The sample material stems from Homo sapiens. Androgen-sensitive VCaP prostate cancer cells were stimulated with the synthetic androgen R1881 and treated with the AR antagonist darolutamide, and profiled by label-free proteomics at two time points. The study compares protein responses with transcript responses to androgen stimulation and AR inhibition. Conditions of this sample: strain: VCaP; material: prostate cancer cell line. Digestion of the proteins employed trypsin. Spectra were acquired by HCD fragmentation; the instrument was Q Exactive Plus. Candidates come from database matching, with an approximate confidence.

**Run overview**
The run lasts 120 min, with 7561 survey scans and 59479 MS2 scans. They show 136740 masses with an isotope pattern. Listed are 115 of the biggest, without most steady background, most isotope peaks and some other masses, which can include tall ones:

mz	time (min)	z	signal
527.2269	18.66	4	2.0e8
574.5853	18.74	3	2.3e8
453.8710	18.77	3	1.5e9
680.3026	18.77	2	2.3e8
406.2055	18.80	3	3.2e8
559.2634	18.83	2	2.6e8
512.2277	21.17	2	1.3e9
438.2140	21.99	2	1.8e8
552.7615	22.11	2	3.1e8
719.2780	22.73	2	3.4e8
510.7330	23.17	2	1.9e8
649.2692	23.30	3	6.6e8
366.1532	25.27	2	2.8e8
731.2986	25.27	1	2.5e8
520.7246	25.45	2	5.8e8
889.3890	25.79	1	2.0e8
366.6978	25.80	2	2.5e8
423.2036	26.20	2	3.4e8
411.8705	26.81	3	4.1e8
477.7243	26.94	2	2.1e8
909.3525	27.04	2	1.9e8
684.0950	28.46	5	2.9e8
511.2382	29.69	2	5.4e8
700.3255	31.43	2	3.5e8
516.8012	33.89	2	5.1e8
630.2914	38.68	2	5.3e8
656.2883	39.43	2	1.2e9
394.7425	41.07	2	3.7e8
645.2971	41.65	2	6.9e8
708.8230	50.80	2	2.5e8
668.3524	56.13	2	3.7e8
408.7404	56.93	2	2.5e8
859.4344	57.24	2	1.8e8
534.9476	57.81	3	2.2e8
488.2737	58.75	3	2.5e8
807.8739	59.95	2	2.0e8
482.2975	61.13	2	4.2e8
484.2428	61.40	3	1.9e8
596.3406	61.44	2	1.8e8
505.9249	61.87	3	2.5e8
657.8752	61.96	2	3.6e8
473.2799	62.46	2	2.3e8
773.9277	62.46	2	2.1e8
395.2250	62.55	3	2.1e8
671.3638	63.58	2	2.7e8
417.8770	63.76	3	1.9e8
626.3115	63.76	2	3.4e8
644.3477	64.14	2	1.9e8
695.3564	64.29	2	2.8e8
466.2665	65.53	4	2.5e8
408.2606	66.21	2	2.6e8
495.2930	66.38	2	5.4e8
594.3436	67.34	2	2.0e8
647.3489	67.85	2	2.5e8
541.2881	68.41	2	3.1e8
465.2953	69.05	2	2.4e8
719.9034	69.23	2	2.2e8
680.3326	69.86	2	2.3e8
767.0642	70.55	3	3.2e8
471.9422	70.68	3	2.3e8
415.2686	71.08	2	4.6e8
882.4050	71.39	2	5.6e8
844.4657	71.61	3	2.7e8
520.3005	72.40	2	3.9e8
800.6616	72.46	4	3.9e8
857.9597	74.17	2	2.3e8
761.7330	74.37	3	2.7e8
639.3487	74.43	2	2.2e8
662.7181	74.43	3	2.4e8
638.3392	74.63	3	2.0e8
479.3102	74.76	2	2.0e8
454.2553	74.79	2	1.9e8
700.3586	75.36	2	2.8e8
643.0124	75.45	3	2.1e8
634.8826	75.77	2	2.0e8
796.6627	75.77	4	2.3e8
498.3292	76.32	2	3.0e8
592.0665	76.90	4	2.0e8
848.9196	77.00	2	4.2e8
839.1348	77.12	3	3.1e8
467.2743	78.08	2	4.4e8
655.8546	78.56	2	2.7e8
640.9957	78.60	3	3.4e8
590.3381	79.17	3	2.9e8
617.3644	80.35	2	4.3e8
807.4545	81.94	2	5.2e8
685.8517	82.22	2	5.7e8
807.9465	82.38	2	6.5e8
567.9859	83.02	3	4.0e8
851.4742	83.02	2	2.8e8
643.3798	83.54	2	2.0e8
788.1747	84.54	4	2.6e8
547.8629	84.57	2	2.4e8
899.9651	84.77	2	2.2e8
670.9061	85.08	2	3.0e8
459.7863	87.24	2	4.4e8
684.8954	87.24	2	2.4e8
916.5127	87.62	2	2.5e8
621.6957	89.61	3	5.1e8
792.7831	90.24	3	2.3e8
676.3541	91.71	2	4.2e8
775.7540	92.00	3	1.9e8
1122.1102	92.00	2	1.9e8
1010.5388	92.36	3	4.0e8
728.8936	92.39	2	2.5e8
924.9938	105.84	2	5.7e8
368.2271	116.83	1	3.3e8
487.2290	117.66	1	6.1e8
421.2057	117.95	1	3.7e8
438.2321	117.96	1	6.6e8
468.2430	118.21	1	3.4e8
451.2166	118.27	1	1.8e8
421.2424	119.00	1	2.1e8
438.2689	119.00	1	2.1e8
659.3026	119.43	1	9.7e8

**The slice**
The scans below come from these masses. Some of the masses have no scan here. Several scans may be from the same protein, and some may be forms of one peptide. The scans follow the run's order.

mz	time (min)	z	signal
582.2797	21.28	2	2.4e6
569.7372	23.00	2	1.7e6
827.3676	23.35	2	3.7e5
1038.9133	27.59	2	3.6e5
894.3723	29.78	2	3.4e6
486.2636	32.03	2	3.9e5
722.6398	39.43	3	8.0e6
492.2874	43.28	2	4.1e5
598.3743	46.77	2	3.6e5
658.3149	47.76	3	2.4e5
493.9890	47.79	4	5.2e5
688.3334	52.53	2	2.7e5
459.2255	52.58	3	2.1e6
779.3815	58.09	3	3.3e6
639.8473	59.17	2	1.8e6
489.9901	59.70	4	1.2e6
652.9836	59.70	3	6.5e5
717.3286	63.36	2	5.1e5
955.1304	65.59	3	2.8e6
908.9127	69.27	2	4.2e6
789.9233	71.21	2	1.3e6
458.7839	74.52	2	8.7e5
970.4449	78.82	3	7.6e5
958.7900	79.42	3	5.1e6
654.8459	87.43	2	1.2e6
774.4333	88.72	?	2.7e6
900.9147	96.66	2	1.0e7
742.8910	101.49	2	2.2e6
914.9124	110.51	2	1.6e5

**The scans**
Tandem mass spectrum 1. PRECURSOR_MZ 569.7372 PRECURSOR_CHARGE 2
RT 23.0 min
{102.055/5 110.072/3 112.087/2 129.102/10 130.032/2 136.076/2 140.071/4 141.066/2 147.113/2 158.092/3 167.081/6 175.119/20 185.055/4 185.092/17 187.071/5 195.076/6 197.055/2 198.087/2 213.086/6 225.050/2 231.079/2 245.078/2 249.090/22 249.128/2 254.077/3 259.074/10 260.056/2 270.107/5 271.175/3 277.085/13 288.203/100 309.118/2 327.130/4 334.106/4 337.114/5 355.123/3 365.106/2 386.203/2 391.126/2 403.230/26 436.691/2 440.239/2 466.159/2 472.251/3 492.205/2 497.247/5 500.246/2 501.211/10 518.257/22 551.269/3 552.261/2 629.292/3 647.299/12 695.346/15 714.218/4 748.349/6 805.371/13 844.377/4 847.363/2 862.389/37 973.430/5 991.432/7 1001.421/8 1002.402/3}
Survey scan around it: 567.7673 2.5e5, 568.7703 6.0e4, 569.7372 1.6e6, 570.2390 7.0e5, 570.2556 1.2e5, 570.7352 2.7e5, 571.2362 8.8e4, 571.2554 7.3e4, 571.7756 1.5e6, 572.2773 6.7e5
Interpretation: M[+15.9949]ENC[+57.0215]AQNQK
How sure: 95%
From: ATM interactor (ATMIN, O43313)
Peak assignments: imm(E) = 102.055 | y1-H2O = 129.102 | y1 = 147.113 | b2-CH4SO = 213.086 | a2 = 249.090 | b2-H2O = 259.074 | b2 = 277.085 | b3-CH4SO = 327.130 | b3 = 391.126 | y4-NH3 = 500.246 | y6 = 748.349 | y7 = 862.389 | y8-H2O = 973.430 | y8 = 991.432

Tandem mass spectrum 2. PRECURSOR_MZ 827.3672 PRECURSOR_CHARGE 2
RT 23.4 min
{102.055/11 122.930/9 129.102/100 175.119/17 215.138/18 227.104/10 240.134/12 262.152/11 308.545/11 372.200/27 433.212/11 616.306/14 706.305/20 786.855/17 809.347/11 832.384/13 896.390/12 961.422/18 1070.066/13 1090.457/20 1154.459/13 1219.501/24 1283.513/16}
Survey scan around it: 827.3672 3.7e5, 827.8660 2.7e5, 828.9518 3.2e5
Interpretation: EIKEEESEM[+15.9949]AEASR
How sure: 99%
From: Transmembrane and coiled-coil domain-containing protein 4 (TMCO4, Q5TGY1)
Peak assignments: a1 = 102.055 | y1 = 175.119 | a2 = 215.138 | y2 = 262.152 | y6-CH4SO = 616.306 | y12++ = 706.305 | y7 = 809.347 | y8-CH4SO = 832.384 | y8 = 896.390 | y9-CH4SO = 961.422 | y10 = 1154.459 | y11 = 1283.513

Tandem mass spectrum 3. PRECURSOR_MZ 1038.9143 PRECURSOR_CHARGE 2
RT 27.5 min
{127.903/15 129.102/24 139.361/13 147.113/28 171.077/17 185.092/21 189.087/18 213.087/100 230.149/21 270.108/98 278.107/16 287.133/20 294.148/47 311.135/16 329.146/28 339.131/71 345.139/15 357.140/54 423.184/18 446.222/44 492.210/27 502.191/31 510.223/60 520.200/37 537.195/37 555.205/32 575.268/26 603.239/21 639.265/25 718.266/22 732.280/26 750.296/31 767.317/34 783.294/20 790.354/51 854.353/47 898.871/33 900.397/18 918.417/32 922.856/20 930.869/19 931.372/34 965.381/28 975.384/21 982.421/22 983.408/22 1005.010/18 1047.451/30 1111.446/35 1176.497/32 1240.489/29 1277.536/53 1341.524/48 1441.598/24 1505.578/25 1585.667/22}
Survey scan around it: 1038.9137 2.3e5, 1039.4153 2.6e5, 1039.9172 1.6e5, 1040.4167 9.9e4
Interpretation: ESPDGSYTEEQSQESEM[+15.9949]K
How sure: 99%
From: Formin-binding protein 1 (FNBP1, Q96RU3)
Peak assignments: y1-H2O = 129.102 | y1 = 147.113 | a2 = 189.087 | y2-CH4SO = 230.149 | int(PDG) = 270.108 | y2 = 294.148 | int(EQS) = 345.139 | int(SPDG) = 357.140 | y3 = 423.184 | y4-CH4SO = 446.222 | y4-H2O = 492.210 | y4 = 510.223 | int(PDGSY) = 520.200 | b6-H2O = 555.205 | y5-CH4SO = 575.268 | y5 = 639.265 | b7-H2O = 718.266 | y6-NH3 = 750.296 | y6 = 767.317 | y7-CH4SO = 790.354 | y7 = 854.353 | y16-CH4SO++ = 898.871 | y8-CH4SO = 918.417 | y16++ = 930.869 | y16++ isotope = 931.372 | y8-NH3 = 965.381 | y8 = 982.421 | y9-CH4SO = 1047.451 | y9 = 1111.446 | y10-CH4SO = 1176.497 | y10 = 1240.489 | y11-CH4SO = 1277.536 | y11 = 1341.524

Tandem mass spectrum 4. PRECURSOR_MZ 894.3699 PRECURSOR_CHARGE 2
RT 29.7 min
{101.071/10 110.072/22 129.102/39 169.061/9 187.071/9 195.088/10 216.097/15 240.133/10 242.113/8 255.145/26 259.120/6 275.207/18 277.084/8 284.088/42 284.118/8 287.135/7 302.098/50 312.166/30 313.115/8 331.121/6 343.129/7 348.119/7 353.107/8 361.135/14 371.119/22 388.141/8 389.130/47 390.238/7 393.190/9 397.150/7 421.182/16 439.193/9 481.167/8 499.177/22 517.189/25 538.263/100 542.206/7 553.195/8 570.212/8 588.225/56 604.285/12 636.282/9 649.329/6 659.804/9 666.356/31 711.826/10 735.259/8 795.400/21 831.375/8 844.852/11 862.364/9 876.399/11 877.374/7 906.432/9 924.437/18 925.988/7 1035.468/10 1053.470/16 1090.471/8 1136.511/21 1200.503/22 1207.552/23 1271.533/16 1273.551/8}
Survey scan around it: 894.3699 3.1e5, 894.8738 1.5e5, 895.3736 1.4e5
Interpretation: [+27.9949]-GTDSQAM[+15.9949]EEEKPEGHV
How sure: 90%
From: Peptidyl-prolyl cis-trans isomerase FKBP5 (FKBP5, Q13451)
Peak assignments: imm(Q) = 101.071 | imm(H) = 110.072 | b2-H2O = 169.061 | b2 = 187.071 | int(GH) = 195.088 | int(SQ) = 216.097 | y2 = 255.145 | int(M[+15.9949]E) = 277.084 | b3-H2O = 284.088 | int(SQA) = 287.135 | b3 = 302.098 | y3 = 312.166 | int(DSQ-H2O) = 313.115 | int(DSQ) = 331.121 | a4 = 361.135 | b4-H2O = 371.119 | b4 = 389.130 | int(PEGH) = 421.182 | b5-H2O = 499.177 | b5 = 517.189 | y5 = 538.263 | b6-H2O = 570.212 | b6 = 588.225 | y11-CH4SO++ = 604.285 | y11++ = 636.282 | y6-NH3 = 649.329 | y6 = 666.356 | b7 = 735.259 | y7 = 795.400 | y8-H2O = 906.432 | y8 = 924.437 | y9-H2O = 1035.468 | y11-CH4SO = 1207.552

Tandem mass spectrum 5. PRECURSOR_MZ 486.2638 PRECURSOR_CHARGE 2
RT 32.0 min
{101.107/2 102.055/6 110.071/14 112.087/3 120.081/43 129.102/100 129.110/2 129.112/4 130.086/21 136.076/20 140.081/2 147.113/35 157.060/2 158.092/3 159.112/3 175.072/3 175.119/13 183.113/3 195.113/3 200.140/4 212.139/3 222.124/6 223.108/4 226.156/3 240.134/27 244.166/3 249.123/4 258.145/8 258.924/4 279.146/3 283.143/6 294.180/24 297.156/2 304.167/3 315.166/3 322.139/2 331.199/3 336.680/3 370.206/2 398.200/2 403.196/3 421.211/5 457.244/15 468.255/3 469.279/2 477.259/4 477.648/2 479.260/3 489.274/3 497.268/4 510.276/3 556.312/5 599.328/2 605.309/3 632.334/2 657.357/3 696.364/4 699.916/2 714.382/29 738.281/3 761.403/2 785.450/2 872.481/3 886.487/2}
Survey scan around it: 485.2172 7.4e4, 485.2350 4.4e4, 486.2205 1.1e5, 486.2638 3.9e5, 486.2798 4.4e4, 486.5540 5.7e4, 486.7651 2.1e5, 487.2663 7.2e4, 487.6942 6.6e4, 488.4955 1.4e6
Interpretation: EKGTVYFK
How sure: 99%
From: Peptidyl-prolyl cis-trans isomerase FKBP5 (FKBP5, Q13451)
Peak assignments: imm(K) = 101.107 | a1 = 102.055 | imm(F) = 120.081 | y1-H2O = 129.102 | y1-NH3 = 130.086 | imm(Y) = 136.076 | y1 = 147.113 | b2-H2O = 240.134 | b2 = 258.145 | y2 = 294.180 | b3-H2O = 297.156 | b3 = 315.166 | b4-H2O = 398.200 | int(GTVY) = 421.211 | y3 = 457.244 | precursor-H2O++ = 477.259 | b5-H2O = 497.268 | y4 = 556.312 | y5 = 657.357 | y6-H2O = 696.364 | y6 = 714.382

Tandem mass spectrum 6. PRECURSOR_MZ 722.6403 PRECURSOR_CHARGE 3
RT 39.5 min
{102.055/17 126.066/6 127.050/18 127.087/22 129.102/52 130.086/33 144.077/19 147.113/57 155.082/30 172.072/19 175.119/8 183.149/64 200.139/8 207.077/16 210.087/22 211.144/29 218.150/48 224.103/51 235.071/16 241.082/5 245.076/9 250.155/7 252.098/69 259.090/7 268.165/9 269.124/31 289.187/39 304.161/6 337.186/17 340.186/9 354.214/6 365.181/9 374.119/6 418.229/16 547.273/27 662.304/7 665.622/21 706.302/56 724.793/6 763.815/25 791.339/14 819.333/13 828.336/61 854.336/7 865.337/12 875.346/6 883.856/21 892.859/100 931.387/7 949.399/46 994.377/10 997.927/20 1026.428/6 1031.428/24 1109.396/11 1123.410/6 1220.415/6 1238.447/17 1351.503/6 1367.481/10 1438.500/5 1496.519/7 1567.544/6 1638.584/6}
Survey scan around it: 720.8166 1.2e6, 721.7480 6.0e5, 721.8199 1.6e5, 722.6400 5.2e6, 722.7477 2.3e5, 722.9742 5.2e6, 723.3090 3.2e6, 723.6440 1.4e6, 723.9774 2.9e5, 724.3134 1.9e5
Interpretation: NGPLEEDGERYDEDEEAAK
How sure: 99%
From: Glycogen [starch] synthase, muscle (GYS1, P13807)
Peak assignments: imm(E) = 102.055 | int(GP-CO) = 127.087 | y1-H2O = 129.102 | y1-NH3 = 130.086 | a2 = 144.077 | y1 = 147.113 | int(GP) = 155.082 | b2 = 172.072 | int(PL-CO) = 183.149 | y2-H2O = 200.139 | int(PL) = 211.144 | y2 = 218.150 | int(EE-H2O) = 241.082 | int(ED) = 245.076 | b3-NH3 = 252.098 | int(EE) = 259.090 | int(GPL) = 268.165 | b3 = 269.124 | y3 = 289.187 | int(PLE) = 340.186 | b4-NH3 = 365.181 | int(EED) = 374.119 | y4 = 418.229 | y5 = 547.273 | y6 = 662.304 | y17+++ = 665.622 | y12++ = 706.302 | y13++ = 763.815 | y7 = 791.339 | y14-H2O++ = 819.333 | y14++ = 828.336 | y15-H2O++ = 883.856 | y15++ = 892.859 | y16++ = 949.399 | y17++ = 997.927 | y18++ = 1026.428

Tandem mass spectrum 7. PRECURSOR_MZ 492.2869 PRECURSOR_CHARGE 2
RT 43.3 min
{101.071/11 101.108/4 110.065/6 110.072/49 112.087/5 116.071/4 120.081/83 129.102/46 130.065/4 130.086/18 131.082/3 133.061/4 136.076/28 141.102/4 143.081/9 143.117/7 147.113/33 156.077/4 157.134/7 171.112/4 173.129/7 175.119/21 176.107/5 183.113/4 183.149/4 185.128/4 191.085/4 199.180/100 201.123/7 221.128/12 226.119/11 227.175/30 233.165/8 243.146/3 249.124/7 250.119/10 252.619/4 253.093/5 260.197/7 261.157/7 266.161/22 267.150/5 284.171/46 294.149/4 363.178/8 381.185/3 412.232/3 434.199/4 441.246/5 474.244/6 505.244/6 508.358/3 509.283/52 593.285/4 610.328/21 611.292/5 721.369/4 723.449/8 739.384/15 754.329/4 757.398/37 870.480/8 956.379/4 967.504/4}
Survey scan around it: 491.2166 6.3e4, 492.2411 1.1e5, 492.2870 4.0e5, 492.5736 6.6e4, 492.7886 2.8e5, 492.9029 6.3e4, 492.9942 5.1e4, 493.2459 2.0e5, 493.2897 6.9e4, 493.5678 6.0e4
Interpretation: LLFTPQHK
How sure: 99%
From: Fermitin family homolog 1 (FERMT1, Q9BQL6)
Peak assignments: imm(Q) = 101.071 | imm(K) = 101.108 | imm(H) = 110.072 | imm(F) = 120.081 | y1-H2O = 129.102 | y1-NH3 = 130.086 | y1 = 147.113 | a2 = 199.180 | int(FT-CO) = 221.128 | int(PQ) = 226.119 | b2 = 227.175 | int(FT) = 249.124 | y2-H2O = 266.161 | y2 = 284.171 | int(PQH) = 363.178 | y3 = 412.232 | y4 = 509.283 | y5 = 610.328 | y6-H2O = 739.384 | y6 = 757.398 | y7 = 870.480

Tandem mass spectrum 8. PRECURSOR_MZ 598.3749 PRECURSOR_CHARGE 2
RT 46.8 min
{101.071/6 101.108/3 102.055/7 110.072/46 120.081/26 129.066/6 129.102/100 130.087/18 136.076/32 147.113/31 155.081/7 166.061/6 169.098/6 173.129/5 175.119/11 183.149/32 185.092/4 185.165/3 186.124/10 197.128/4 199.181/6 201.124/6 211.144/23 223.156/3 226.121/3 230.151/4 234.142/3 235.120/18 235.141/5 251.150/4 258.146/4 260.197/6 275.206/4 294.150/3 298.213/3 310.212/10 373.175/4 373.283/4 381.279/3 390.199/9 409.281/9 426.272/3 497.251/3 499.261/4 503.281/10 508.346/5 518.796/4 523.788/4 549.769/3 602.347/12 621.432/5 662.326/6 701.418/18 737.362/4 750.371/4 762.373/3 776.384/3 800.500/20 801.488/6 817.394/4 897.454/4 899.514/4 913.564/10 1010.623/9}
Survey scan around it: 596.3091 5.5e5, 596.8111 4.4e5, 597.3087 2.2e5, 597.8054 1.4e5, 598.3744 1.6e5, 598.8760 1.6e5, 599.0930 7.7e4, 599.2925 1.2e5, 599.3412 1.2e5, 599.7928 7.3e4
Interpretation: GKPLVVVINEK
How sure: 99%
From: UDP-N-acetylglucosamine transferase subunit ALG13 (ALG13, Q9NP73)
Peak assignments: imm(K) = 101.108 | imm(E) = 102.055 | y1-H2O = 129.102 | y1-NH3 = 130.087 | y1 = 147.113 | b2-NH3 = 169.098 | b2 = 186.124 | y2-H2O = 258.146 | int(VVV) = 298.213 | int(PLV) = 310.212 | y3-NH3 = 373.175 | y3 = 390.199 | int(PLVV) = 409.281 | int(VVIN) = 426.272 | y4 = 503.281 | int(PLVVV) = 508.346 | y5 = 602.347 | int(PLVVVI) = 621.432 | y6 = 701.418 | y7 = 800.500 | y8 = 913.564 | y9 = 1010.623

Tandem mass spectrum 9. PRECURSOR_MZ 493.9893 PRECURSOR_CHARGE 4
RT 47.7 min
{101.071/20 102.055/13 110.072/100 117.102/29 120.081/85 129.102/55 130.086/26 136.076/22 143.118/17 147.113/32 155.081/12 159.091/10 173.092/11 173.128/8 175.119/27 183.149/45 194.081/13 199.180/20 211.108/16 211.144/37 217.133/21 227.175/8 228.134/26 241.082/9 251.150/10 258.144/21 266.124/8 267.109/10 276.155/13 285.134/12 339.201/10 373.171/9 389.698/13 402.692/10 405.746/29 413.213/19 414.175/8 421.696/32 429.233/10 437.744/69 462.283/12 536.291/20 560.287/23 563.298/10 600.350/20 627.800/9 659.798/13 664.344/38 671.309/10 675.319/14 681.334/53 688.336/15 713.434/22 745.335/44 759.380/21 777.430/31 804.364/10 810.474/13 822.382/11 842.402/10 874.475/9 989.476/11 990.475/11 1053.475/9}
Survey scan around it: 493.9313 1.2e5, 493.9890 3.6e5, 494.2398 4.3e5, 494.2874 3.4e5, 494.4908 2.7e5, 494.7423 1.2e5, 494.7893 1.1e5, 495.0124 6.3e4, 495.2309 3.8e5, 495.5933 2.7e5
Interpretation: VQEANIHQFM[+15.9949]AQFHEK
How sure: 99%
From: Ubiquitin conjugation factor E4 A (UBE4A, Q14139)
Peak assignments: imm(Q) = 101.071 | imm(E) = 102.055 | imm(H) = 110.072 | imm(F) = 120.081 | y1-H2O = 129.102 | y1-NH3 = 130.086 | y1 = 147.113 | b2-NH3 = 211.108 | b2 = 228.134 | y2-H2O = 258.144 | y2 = 276.155 | y3 = 413.213 | int(FHE) = 414.175 | y4 = 560.287 | y10-CH4SO++ = 627.800 | y10++ = 659.798 | y5-NH3 = 671.309 | y5 = 688.336 | y6 = 759.380 | y8-CH4SO = 989.476 | y8-CH4SO isotope = 990.475 | y8 = 1053.475

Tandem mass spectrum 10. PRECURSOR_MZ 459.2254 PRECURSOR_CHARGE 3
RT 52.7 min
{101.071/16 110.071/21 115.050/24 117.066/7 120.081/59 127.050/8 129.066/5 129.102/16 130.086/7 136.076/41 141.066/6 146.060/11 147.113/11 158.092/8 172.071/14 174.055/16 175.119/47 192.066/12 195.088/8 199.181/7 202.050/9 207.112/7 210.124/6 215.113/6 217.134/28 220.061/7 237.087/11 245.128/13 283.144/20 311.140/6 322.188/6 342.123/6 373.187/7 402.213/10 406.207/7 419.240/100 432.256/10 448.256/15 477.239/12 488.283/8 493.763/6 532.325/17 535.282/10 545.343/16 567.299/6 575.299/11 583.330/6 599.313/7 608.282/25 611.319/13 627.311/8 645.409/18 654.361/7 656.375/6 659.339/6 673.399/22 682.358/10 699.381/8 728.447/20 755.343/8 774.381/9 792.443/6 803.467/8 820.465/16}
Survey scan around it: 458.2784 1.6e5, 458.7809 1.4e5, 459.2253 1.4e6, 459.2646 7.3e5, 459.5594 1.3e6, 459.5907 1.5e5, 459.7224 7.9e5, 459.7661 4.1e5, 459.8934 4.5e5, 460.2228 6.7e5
Interpretation: GGGAM[+15.9949]GHM[+15.9949]LLPFR
How sure: 99%
From: Epimerase family protein SDR39U1 (SDR39U1, Q9NRG7)
Peak assignments: imm(H) = 110.071 | b2 = 115.050 | imm(F) = 120.081 | y1-NH3 = 158.092 | b3 = 172.071 | y1 = 175.119 | y3++ = 210.124 | y2 = 322.188 | int(M[+15.9949]GH) = 342.123 | y3-NH3 = 402.213 | y3 = 419.240 | y8++ = 493.763 | y4 = 532.325 | y5 = 645.409 | y6-CH4SO = 728.447 | y6 = 792.443

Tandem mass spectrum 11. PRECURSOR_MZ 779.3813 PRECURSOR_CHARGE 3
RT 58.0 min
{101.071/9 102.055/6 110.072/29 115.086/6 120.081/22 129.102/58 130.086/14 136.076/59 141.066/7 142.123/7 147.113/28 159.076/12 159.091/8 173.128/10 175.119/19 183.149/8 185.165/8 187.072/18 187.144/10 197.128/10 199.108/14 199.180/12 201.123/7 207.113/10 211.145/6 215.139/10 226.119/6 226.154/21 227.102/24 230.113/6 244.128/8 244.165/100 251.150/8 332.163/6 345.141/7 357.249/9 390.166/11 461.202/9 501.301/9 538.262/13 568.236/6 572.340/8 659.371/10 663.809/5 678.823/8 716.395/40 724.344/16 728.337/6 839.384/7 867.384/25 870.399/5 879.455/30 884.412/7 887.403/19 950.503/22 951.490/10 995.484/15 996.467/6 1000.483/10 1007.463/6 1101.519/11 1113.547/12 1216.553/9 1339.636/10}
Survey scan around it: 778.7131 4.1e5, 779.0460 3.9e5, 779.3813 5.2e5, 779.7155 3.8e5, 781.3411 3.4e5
Interpretation: GEICHLLCKPEYAYGSAGSLPK
How sure: 99%
From: Peptidyl-prolyl cis-trans isomerase FKBP5 (FKBP5, Q13451)
Peak assignments: imm(E) = 102.055 | imm(H) = 110.072 | y1-H2O = 129.102 | y1-NH3 = 130.086 | imm(Y) = 136.076 | y1 = 147.113 | a2 = 159.076 | int(SL-CO) = 173.128 | int(LP-CO) = 183.149 | b2 = 187.072 | int(PE-CO) = 199.108 | int(SL) = 201.123 | int(LP) = 211.145 | y2-H2O = 226.154 | int(PE) = 227.102 | y2 = 244.165 | y5++ = 251.150 | y3 = 357.249 | int(PEY) = 390.166 | int(PEYA) = 461.202 | y5 = 501.301 | y6 = 572.340 | y7 = 659.371 | y8 = 716.395 | b15++ = 839.384 | y9 = 879.455 | y10 = 950.503 | y11 = 1113.547 | y13 = 1339.636

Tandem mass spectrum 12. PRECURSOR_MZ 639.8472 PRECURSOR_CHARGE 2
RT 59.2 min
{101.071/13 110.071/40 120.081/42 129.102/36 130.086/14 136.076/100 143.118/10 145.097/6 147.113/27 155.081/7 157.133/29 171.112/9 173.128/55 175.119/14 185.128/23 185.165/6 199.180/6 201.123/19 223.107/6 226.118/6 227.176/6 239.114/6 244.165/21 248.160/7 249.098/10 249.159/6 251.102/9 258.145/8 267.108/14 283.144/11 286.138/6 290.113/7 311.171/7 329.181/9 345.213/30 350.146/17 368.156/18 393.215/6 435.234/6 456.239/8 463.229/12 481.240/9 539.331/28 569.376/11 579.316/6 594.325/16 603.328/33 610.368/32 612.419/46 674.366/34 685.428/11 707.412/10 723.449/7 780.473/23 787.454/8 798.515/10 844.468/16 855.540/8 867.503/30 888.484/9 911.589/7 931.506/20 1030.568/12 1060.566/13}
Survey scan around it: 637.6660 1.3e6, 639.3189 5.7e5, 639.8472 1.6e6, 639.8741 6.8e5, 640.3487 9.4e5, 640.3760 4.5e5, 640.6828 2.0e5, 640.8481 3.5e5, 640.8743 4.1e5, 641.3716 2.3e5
Interpretation: ALYSGIAPAM[+15.9949]LR
How sure: 99%
From: Kidney mitochondrial carrier protein 1 (SLC25A30, Q5SVS4)
Peak assignments: imm(Y) = 136.076 | a2 = 157.133 | y1 = 175.119 | b2 = 185.128 | int(SGI) = 258.145 | int(SGIA) = 329.181 | y3 = 435.234 | y5-CH4SO = 539.331 | y5 = 603.328 | y6-CH4SO = 610.368 | y6 = 674.366 | y7-CH4SO = 723.449 | y8-CH4SO = 780.473 | y7 = 787.454 | b9 = 844.468 | y9-CH4SO = 867.503 | y9 = 931.506 | y10-CH4SO = 1030.568

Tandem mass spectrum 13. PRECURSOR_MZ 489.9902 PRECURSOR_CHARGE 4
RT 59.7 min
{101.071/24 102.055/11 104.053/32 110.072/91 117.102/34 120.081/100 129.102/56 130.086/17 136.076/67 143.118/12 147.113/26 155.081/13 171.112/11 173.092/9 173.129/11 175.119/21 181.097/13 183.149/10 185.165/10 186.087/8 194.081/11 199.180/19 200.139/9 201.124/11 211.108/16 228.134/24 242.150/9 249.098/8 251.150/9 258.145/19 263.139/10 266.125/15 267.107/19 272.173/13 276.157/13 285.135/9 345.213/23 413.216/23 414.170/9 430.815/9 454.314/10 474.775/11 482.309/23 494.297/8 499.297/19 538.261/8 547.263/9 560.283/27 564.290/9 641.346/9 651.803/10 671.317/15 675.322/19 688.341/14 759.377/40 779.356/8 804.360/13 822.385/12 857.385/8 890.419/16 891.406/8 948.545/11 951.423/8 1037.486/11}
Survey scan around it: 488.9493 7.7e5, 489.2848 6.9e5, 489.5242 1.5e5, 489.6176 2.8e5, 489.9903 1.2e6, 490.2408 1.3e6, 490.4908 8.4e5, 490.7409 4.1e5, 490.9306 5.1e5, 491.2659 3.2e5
Against scan 9, this peptide measures about 16.00 Da lighter. Recurring here: scan 9's b2, y1, y2, y3, y4, y5 and y6. Shifted by that mass, divided by the ion's charge: scan 9's y8 to 1037.486, y10++ to 651.803.
Interpretation: VQEANIHQFMAQFHEK
How sure: 99%
From: Ubiquitin conjugation factor E4 A (UBE4A, Q14139)
Peak assignments: imm(Q) = 101.071 | imm(E) = 102.055 | imm(M) = 104.053 | imm(H) = 110.072 | imm(F) = 120.081 | y1-H2O = 129.102 | y1-NH3 = 130.086 | y1 = 147.113 | int(AN) = 186.087 | a2 = 200.139 | b2-NH3 = 211.108 | b2 = 228.134 | int(HE-H2O) = 249.098 | int(IH) = 251.150 | y2-H2O = 258.145 | int(HQ) = 266.125 | int(HE) = 267.107 | y2 = 276.157 | int(FH) = 285.135 | y3 = 413.216 | y4 = 560.283 | y10++ = 651.803 | y5-NH3 = 671.317 | y5 = 688.341 | y6 = 759.377 | y7 = 890.419 | y8 = 1037.486

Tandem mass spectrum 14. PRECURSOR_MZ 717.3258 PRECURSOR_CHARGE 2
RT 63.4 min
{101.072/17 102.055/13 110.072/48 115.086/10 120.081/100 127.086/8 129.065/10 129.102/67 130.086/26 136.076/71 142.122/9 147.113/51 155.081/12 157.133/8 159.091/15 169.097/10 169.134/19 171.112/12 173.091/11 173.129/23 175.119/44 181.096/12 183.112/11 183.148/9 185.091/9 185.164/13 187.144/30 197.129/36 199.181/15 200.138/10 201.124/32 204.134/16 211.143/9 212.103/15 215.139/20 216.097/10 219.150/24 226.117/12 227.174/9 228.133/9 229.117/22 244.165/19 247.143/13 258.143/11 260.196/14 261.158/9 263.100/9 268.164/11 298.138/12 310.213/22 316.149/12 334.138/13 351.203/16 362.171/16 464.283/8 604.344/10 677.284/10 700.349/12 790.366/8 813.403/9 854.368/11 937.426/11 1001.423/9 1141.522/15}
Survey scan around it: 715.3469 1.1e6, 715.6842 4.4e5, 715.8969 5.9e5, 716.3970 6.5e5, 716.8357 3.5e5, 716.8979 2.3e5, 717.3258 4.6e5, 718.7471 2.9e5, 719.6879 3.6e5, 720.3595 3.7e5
Interpretation: VFDAFLNM[+15.9949]M[+15.9949]ADK
How sure: 90%
From: Phosphatidylinositol 4-kinase alpha (PI4KA, P42356)
Peak assignments: imm(F) = 120.081 | y1-H2O = 129.102 | y1-NH3 = 130.086 | y1 = 147.113 | a2 = 219.150 | b2 = 247.143 | y3-NH3 = 316.149 | int(FDA) = 334.138 | b3 = 362.171 | y6-CH4SO = 677.284 | b7-NH3 = 790.366 | y7 = 854.368 | b8-NH3 = 937.426 | y8 = 1001.423

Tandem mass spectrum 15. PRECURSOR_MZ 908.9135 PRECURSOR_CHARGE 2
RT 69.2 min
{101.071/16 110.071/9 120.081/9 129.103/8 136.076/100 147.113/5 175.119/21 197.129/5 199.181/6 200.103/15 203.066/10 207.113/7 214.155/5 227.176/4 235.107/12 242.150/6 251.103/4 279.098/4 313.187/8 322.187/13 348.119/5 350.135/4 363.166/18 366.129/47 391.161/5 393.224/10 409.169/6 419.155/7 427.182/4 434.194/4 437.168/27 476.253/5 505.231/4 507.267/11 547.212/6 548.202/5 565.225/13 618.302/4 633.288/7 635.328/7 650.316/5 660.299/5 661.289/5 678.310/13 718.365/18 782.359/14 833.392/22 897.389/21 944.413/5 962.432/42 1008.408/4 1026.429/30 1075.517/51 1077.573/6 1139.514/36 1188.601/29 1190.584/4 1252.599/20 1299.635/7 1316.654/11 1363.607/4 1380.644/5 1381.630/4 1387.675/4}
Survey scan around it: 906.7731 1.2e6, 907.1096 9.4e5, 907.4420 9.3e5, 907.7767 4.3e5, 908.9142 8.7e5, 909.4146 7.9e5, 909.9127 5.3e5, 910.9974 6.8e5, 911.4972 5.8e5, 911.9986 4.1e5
Interpretation: SDYAQLLEDM[+15.9949]QNAFR
How sure: 99%
From: V-type proton ATPase catalytic subunit A (ATP6V1A, P38606)
Peak assignments: imm(Q) = 101.071 | imm(F) = 120.081 | imm(Y) = 136.076 | y1 = 175.119 | int(LL-CO) = 199.181 | int(AQ) = 200.103 | b2 = 203.066 | int(YA-CO) = 207.113 | int(QL-CO) = 214.155 | int(LL) = 227.176 | int(YA) = 235.107 | int(QL) = 242.150 | int(DY-CO) = 251.103 | int(DY) = 279.098 | int(AQL) = 313.187 | y2 = 322.187 | b3-H2O = 348.119 | int(DYA) = 350.135 | int(YAQ) = 363.166 | b3 = 366.129 | y3 = 393.224 | a4 = 409.169 | b4-H2O = 419.155 | b4 = 437.168 | int(YAQL) = 476.253 | y4 = 507.267 | b5-H2O = 547.212 | b5-NH3 = 548.202 | b5 = 565.225 | y5-NH3 = 618.302 | y5 = 635.328 | a6 = 650.316 | b6-H2O = 660.299 | b6 = 678.310 | y6-CH4SO = 718.365 | y6 = 782.359 | y7-CH4SO = 833.392 | y7 = 897.389 | y8-CH4SO = 962.432 | y8 = 1026.429 | y9-CH4SO = 1075.517 | y9 = 1139.514 | y10-CH4SO = 1188.601 | y10 = 1252.599 | y11-CH4SO = 1316.654

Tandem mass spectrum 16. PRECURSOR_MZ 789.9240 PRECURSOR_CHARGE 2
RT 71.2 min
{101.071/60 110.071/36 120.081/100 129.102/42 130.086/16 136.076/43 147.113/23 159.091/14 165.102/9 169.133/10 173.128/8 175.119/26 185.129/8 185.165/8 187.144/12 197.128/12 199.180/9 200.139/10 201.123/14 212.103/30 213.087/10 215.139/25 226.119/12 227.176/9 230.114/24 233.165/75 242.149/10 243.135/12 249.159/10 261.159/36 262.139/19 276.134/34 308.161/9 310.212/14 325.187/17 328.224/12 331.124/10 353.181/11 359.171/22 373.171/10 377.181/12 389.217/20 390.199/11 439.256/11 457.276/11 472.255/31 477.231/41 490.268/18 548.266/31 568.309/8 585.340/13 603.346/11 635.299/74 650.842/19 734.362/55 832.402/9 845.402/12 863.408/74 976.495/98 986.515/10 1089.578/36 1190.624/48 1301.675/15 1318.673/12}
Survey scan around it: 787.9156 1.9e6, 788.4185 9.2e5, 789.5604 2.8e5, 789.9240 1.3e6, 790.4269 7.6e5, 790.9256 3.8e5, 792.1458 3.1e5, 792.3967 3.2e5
Interpretation: IFQTLLEVSASQDK
How sure: 99%
From: DENN domain-containing protein 11 (DENND11, A4D1U4)
Peak assignments: imm(Q) = 101.071 | imm(F) = 120.081 | y1-H2O = 129.102 | y1-NH3 = 130.086 | y1 = 147.113 | int(TL-CO) = 187.144 | int(TL-H2O) = 197.128 | int(LL-CO) = 199.180 | int(QT-H2O) = 212.103 | int(TL) = 215.139 | int(LL) = 227.176 | int(QT) = 230.114 | a2 = 233.165 | int(LE) = 243.135 | b2 = 261.159 | y2 = 262.139 | int(FQ) = 276.134 | int(TLL-H2O) = 310.212 | int(TLL) = 328.224 | int(SQD) = 331.124 | y7-NH3++ = 359.171 | y3-NH3 = 373.171 | int(FQT) = 377.181 | b3 = 389.217 | y3 = 390.199 | b4-H2O = 472.255 | y4 = 477.231 | b4 = 490.268 | y5 = 548.266 | b5-H2O = 585.340 | b5 = 603.346 | y6 = 635.299 | y12-H2O++ = 650.842 | y7 = 734.362 | y8-H2O = 845.402 | y8 = 863.408 | y9 = 976.495 | y10 = 1089.578 | y11 = 1190.624 | y12 = 1318.673

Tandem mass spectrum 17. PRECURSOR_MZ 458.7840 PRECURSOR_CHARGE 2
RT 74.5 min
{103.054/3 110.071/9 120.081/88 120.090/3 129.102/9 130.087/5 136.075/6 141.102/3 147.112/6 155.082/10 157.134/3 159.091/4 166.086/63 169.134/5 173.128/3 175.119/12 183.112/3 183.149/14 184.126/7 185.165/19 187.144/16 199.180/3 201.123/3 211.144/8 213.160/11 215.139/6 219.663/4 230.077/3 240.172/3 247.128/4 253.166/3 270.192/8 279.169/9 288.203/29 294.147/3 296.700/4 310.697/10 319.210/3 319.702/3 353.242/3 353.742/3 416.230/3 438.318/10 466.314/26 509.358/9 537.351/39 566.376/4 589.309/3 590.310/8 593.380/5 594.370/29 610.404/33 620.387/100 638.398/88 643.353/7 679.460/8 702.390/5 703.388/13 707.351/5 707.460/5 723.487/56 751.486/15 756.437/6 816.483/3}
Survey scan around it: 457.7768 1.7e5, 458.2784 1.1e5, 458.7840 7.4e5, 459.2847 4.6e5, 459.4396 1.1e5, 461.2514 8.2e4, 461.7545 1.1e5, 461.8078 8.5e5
Interpretation: RLPVATIF
How sure: 95%
From: Glycogen [starch] synthase, muscle (GYS1, P13807)
Peak assignments: imm(F) = 120.081 | y1 = 166.086 | int(LP-CO) = 183.149 | int(TI-CO) = 187.144 | int(LP) = 211.144 | int(TI) = 215.139 | b2-NH3 = 253.166 | b2 = 270.192 | y2 = 279.169 | b6-H2O++ = 310.697 | b6++ = 319.702 | a4 = 438.318 | b4 = 466.314 | a5 = 509.358 | b5 = 537.351 | a6 = 610.404 | b6-H2O = 620.387 | b6 = 638.398 | a7 = 723.487 | b7 = 751.486

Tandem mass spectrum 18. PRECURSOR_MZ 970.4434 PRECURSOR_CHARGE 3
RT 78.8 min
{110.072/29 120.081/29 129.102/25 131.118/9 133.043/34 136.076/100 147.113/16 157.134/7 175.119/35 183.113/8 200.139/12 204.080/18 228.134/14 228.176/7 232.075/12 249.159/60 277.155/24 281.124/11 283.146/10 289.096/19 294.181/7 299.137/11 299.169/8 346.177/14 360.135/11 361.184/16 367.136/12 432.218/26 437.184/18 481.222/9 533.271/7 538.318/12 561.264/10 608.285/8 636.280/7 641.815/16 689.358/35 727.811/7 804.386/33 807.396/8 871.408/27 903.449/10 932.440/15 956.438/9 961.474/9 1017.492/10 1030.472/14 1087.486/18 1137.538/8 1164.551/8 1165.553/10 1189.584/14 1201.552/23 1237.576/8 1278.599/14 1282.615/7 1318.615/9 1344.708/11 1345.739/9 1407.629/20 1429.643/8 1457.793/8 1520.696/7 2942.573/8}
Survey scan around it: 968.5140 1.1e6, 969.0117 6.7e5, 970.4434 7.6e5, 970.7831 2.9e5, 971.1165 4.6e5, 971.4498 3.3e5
Interpretation: YLC[+57.0215]AGAVDFYN[+0.9840]NLENFNVDKEAGER
How sure: 40%
Lower-ranked matches: YLC[+57.0215]AGAVDFYNN[+0.9840]LENFNVDKEAGER 30%; YLC[+57.0215]AGAVDFYNNLENFNVDKEAGER as its M+1 isotope 10%
From: Glycogen [starch] synthase, muscle (GYS1, P13807)
Peak assignments, taking the likeliest candidate: imm(F) = 120.081 | imm(C(cam)) = 133.043 | imm(Y) = 136.076 | y1 = 175.119 | int(NL-CO) = 200.139 | int(C[+57.0215]A-CO) = 204.080 | int(NL) = 228.134 | int(C[+57.0215]A) = 232.075 | a2 = 249.159 | b2 = 277.155 | int(C[+57.0215]AG) = 289.096 | int(AGAV) = 299.169 | int(C[+57.0215]AGA) = 360.135 | y3 = 361.184 | y4 = 432.218 | b3 = 437.184 | y5 = 561.264 | a6 = 608.285 | b6 = 636.280 | y6 = 689.358 | y7 = 804.386 | y8 = 903.449 | y9 = 1017.492 | y17++ = 1030.472 | y19++ = 1137.538 | y10 = 1164.551 | y10 isotope = 1165.553 | y21++ = 1201.552 | y11 = 1278.599 | y12 = 1407.629

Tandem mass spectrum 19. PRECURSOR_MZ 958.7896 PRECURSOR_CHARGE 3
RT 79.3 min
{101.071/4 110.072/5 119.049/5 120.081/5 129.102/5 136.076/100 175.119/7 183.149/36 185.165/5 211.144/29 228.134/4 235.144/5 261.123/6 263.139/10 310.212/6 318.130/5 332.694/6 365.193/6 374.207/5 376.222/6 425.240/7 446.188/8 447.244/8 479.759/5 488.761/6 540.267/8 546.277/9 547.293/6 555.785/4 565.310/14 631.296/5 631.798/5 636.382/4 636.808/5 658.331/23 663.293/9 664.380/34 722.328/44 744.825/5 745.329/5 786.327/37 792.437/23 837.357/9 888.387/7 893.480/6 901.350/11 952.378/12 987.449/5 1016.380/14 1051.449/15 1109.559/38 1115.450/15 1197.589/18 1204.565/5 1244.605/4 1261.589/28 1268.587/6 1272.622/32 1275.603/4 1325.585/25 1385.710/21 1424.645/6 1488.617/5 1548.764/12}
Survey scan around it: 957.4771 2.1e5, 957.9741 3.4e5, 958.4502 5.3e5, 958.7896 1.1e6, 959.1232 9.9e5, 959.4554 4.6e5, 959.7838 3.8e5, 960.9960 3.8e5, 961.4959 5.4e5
Interpretation: HGGLSLVQTTDFFYPLVEDPYMMGR[+0.9840]
How sure: 30%
Lower-ranked matches: HGGLSLVQTTDFFYPLVEDPYMMGR as its M+1 isotope 5%
From: Selenide, water dikinase 2 (SEPHS2, Q99611), if the peptide is right
Peak assignments, taking the likeliest candidate: imm(Q) = 101.071 | imm(H) = 110.072 | imm(F) = 120.081 | imm(Y) = 136.076 | int(GGL) = 228.134 | int(PLV) = 310.212 | int(TTD) = 318.130 | b7++ = 332.694 | b4 = 365.193 | int(YPL) = 374.207 | int(QTTD) = 446.188 | b9++ = 447.244 | b10-H2O++ = 488.761 | b11-H2O++ = 546.277 | b6 = 565.310 | a7 = 636.382 | b7 = 664.380 | b8 = 792.437 | b9 = 893.480 | b11 = 1109.559 | b14-H2O = 1548.764

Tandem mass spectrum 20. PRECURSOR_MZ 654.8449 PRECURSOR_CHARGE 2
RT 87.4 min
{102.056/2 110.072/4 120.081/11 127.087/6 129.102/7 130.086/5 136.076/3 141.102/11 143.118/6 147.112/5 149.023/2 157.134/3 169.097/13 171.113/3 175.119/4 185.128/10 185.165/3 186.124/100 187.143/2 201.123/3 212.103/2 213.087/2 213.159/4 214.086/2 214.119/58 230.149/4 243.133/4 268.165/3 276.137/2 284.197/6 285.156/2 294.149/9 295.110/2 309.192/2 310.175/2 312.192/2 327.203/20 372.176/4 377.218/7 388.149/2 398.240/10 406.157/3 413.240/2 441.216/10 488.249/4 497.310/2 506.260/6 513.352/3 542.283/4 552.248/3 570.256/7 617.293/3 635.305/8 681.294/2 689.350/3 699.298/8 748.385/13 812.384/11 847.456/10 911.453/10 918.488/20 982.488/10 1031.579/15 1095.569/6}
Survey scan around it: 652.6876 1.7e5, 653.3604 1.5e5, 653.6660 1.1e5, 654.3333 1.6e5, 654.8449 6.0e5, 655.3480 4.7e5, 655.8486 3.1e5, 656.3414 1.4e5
Interpretation: NVIAVLEEFM[+15.9949]K
How sure: 99%
From: Protein Njmu-R1 (C17orf75, Q9HAS0)
Peak assignments: imm(E) = 102.056 | imm(F) = 120.081 | y1-H2O = 129.102 | y1-NH3 = 130.086 | int(AV-CO) = 143.118 | y1 = 147.112 | int(IA-CO) = 157.134 | int(AV) = 171.113 | int(IA) = 185.128 | int(VI-CO) = 185.165 | a2 = 186.124 | int(VI) = 213.159 | b2 = 214.119 | y2-CH4SO = 230.149 | int(LE) = 243.133 | y2-H2O = 276.137 | int(VIA) = 284.197 | y2 = 294.149 | int(FM[+15.9949]) = 295.110 | b3-H2O = 309.192 | b3-NH3 = 310.175 | b3 = 327.203 | int(LEE) = 372.176 | y3-CH4SO = 377.218 | int(EEF-H2O) = 388.149 | b4 = 398.240 | int(EEF) = 406.157 | int(AVLE) = 413.240 | y3 = 441.216 | b5 = 497.310 | y4-CH4SO = 506.260 | y4-H2O = 552.248 | y4 = 570.256 | y5-CH4SO = 635.305 | y5-H2O = 681.294 | y5 = 699.298 | y6-CH4SO = 748.385 | y6 = 812.384 | y7-CH4SO = 847.456 | y7 = 911.453 | y8-CH4SO = 918.488 | y8 = 982.488 | y9-CH4SO = 1031.579 | y9 = 1095.569

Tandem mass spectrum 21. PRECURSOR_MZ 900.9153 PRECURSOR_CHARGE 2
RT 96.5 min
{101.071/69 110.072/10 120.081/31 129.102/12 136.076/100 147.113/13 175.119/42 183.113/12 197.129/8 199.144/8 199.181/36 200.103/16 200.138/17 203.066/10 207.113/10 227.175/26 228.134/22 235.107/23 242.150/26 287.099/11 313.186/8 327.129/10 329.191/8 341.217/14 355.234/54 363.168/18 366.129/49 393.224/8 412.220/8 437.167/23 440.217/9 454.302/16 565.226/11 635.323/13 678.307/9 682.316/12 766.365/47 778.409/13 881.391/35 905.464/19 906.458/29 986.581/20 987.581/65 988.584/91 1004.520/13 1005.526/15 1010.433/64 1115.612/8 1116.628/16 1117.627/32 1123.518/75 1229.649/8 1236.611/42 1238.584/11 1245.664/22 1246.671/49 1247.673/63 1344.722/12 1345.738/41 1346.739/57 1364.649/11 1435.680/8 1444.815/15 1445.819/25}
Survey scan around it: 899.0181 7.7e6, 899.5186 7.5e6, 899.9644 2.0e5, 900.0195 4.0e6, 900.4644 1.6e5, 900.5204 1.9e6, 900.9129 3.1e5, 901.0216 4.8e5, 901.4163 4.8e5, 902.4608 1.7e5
Against scan 15, this peptide measures about 16.00 Da lighter. Recurring here: that scan's b2, b3, b4, b5, b6, y1, y3 and y5. Shifted by that mass: that scan's y6 to 766.365, y7 to 881.391, y8 to 1010.433, y9 to 1123.518, y10 to 1236.611.
Interpretation: SDYAQLLEDMQNAFR
How sure: 99%
From: V-type proton ATPase catalytic subunit A (ATP6V1A, P38606)
Peak assignments: imm(Q) = 101.071 | imm(F) = 120.081 | imm(Y) = 136.076 | y1 = 175.119 | b2 = 203.066 | int(AQL) = 313.186 | int(QLL) = 355.234 | int(YAQ) = 363.168 | b3 = 366.129 | y3 = 393.224 | b4 = 437.167 | b5 = 565.226 | y5 = 635.323 | b6 = 678.307 | y6 = 766.365 | y7 = 881.391 | y8 = 1010.433 | y9 = 1123.518 | y10 = 1236.611 | y11 = 1364.649

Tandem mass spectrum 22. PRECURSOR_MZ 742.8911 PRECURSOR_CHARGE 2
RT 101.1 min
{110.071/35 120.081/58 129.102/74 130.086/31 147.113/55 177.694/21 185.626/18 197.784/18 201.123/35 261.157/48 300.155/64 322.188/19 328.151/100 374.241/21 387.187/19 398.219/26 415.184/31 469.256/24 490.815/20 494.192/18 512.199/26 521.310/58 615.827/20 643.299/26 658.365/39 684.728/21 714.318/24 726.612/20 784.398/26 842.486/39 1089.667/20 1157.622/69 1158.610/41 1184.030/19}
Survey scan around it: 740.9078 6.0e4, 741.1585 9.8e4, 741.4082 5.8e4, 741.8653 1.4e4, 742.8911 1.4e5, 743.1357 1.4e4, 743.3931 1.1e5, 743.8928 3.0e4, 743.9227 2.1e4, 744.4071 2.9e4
Interpretation: [+27.9949]-DALSDLALHFLNK
How sure: 85%
From: T-complex protein 1 subunit delta (CCT4, P50991)
Peak assignments: imm(H) = 110.071 | imm(F) = 120.081 | y1-H2O = 129.102 | y1-NH3 = 130.086 | y1 = 147.113 | int(LS) = 201.123 | y2 = 261.157 | a3 = 300.155 | int(ALH) = 322.188 | b3 = 328.151 | y3 = 374.241 | a4 = 387.187 | int(LHF) = 398.219 | b4 = 415.184 | int(ALHF) = 469.256 | b5-H2O = 512.199 | y4 = 521.310 | b6 = 643.299 | y5 = 658.365 | b7 = 714.318 | y7 = 842.486 | y10 = 1157.622

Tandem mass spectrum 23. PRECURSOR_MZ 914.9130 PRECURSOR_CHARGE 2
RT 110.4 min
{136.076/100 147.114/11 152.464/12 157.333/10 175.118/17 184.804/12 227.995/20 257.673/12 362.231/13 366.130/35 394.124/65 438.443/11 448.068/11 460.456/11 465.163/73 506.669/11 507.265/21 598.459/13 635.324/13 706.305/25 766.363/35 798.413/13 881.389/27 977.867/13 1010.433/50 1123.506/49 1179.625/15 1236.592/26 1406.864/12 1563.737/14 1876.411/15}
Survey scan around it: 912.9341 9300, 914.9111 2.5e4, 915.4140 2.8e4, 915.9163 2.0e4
Relative to scan 21, the neutral mass is about 28.00 Da heavier. Recurring here: scan 21's y1, y5, y6, y7, y8, y9 and y10. Shifted by that mass: scan 21's b3 to 394.124, b4 to 465.163, b6 to 706.305.
Interpretation: [+27.9949]-SDYAQLLEDMQNAFR
How sure: 85%
From: V-type proton ATPase catalytic subunit A (ATP6V1A, P38606)
Peak assignments: imm(Y) = 136.076 | y1 = 175.118 | a3 = 366.130 | b3 = 394.124 | b4 = 465.163 | y4 = 507.265 | y5 = 635.324 | b6 = 706.305 | y6 = 766.363 | y7 = 881.389 | y8 = 1010.433 | y9 = 1123.506 | y10 = 1236.592

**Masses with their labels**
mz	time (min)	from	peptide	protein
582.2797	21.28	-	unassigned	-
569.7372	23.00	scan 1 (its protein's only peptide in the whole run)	M[+15.9949]ENC[+57.0215]AQNQK	ATMIN (rests on one peptide)
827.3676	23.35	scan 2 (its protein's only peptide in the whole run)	EIKEEESEM[+15.9949]AEASR	TMCO4 (rests on one peptide)
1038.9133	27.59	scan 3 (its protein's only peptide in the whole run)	ESPDGSYTEEQSQESEM[+15.9949]K	FNBP1 (rests on one peptide)
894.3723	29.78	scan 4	[+27.9949]-GTDSQAM[+15.9949]EEEKPEGHV	FKBP5
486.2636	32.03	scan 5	EKGTVYFK	FKBP5
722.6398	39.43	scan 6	NGPLEEDGERYDEDEEAAK	GYS1
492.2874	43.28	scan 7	LLFTPQHK	FERMT1
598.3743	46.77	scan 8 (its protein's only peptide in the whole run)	GKPLVVVINEK	ALG13 (rests on one peptide)
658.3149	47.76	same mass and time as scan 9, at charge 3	VQEANIHQFM[+15.9949]AQFHEK	UBE4A
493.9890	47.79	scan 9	VQEANIHQFM[+15.9949]AQFHEK	UBE4A
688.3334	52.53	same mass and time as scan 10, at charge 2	GGGAM[+15.9949]GHM[+15.9949]LLPFR	SDR39U1
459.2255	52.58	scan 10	GGGAM[+15.9949]GHM[+15.9949]LLPFR	SDR39U1
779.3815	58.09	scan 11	GEICHLLCKPEYAYGSAGSLPK	FKBP5
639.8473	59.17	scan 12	ALYSGIAPAM[+15.9949]LR	SLC25A30
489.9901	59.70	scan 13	VQEANIHQFMAQFHEK	UBE4A
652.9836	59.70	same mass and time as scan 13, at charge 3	VQEANIHQFMAQFHEK	UBE4A
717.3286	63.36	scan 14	VFDAFLNM[+15.9949]M[+15.9949]ADK	PI4KA
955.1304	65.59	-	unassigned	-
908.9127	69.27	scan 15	SDYAQLLEDM[+15.9949]QNAFR	ATP6V1A
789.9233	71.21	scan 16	IFQTLLEVSASQDK	DENND11
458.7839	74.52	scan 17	RLPVATIF	GYS1
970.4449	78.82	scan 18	YLC[+57.0215]AGAVDFYN[+0.9840]NLENFNVDKEAGER (modification uncertain)	GYS1
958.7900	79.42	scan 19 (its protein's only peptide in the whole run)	HGGLSLVQTTDFFYPLVEDPYMMGR[+0.9840] (only a guess)	SEPHS2, if the peptide is right (rests on one peptide)
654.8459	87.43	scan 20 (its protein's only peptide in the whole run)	NVIAVLEEFM[+15.9949]K	C17orf75 (rests on one peptide)
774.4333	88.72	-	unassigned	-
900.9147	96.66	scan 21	SDYAQLLEDMQNAFR	ATP6V1A
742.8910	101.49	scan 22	[+27.9949]-DALSDLALHFLNK	CCT4
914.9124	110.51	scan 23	[+27.9949]-SDYAQLLEDMQNAFR	ATP6V1A

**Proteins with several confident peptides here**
- Scans 4, 5 and 11: 3 peptides of Peptidyl-prolyl cis-trans isomerase FKBP5 (FKBP5, Q13451). These scans cover residues 100-121, 273-280 and 442-457 of its 457 residues.
- Scans 6, 17 and 18: 3 peptides of Glycogen [starch] synthase, muscle (GYS1, P13807). These scans cover residues 195-202, 212-236 and 665-683 of its 737 residues.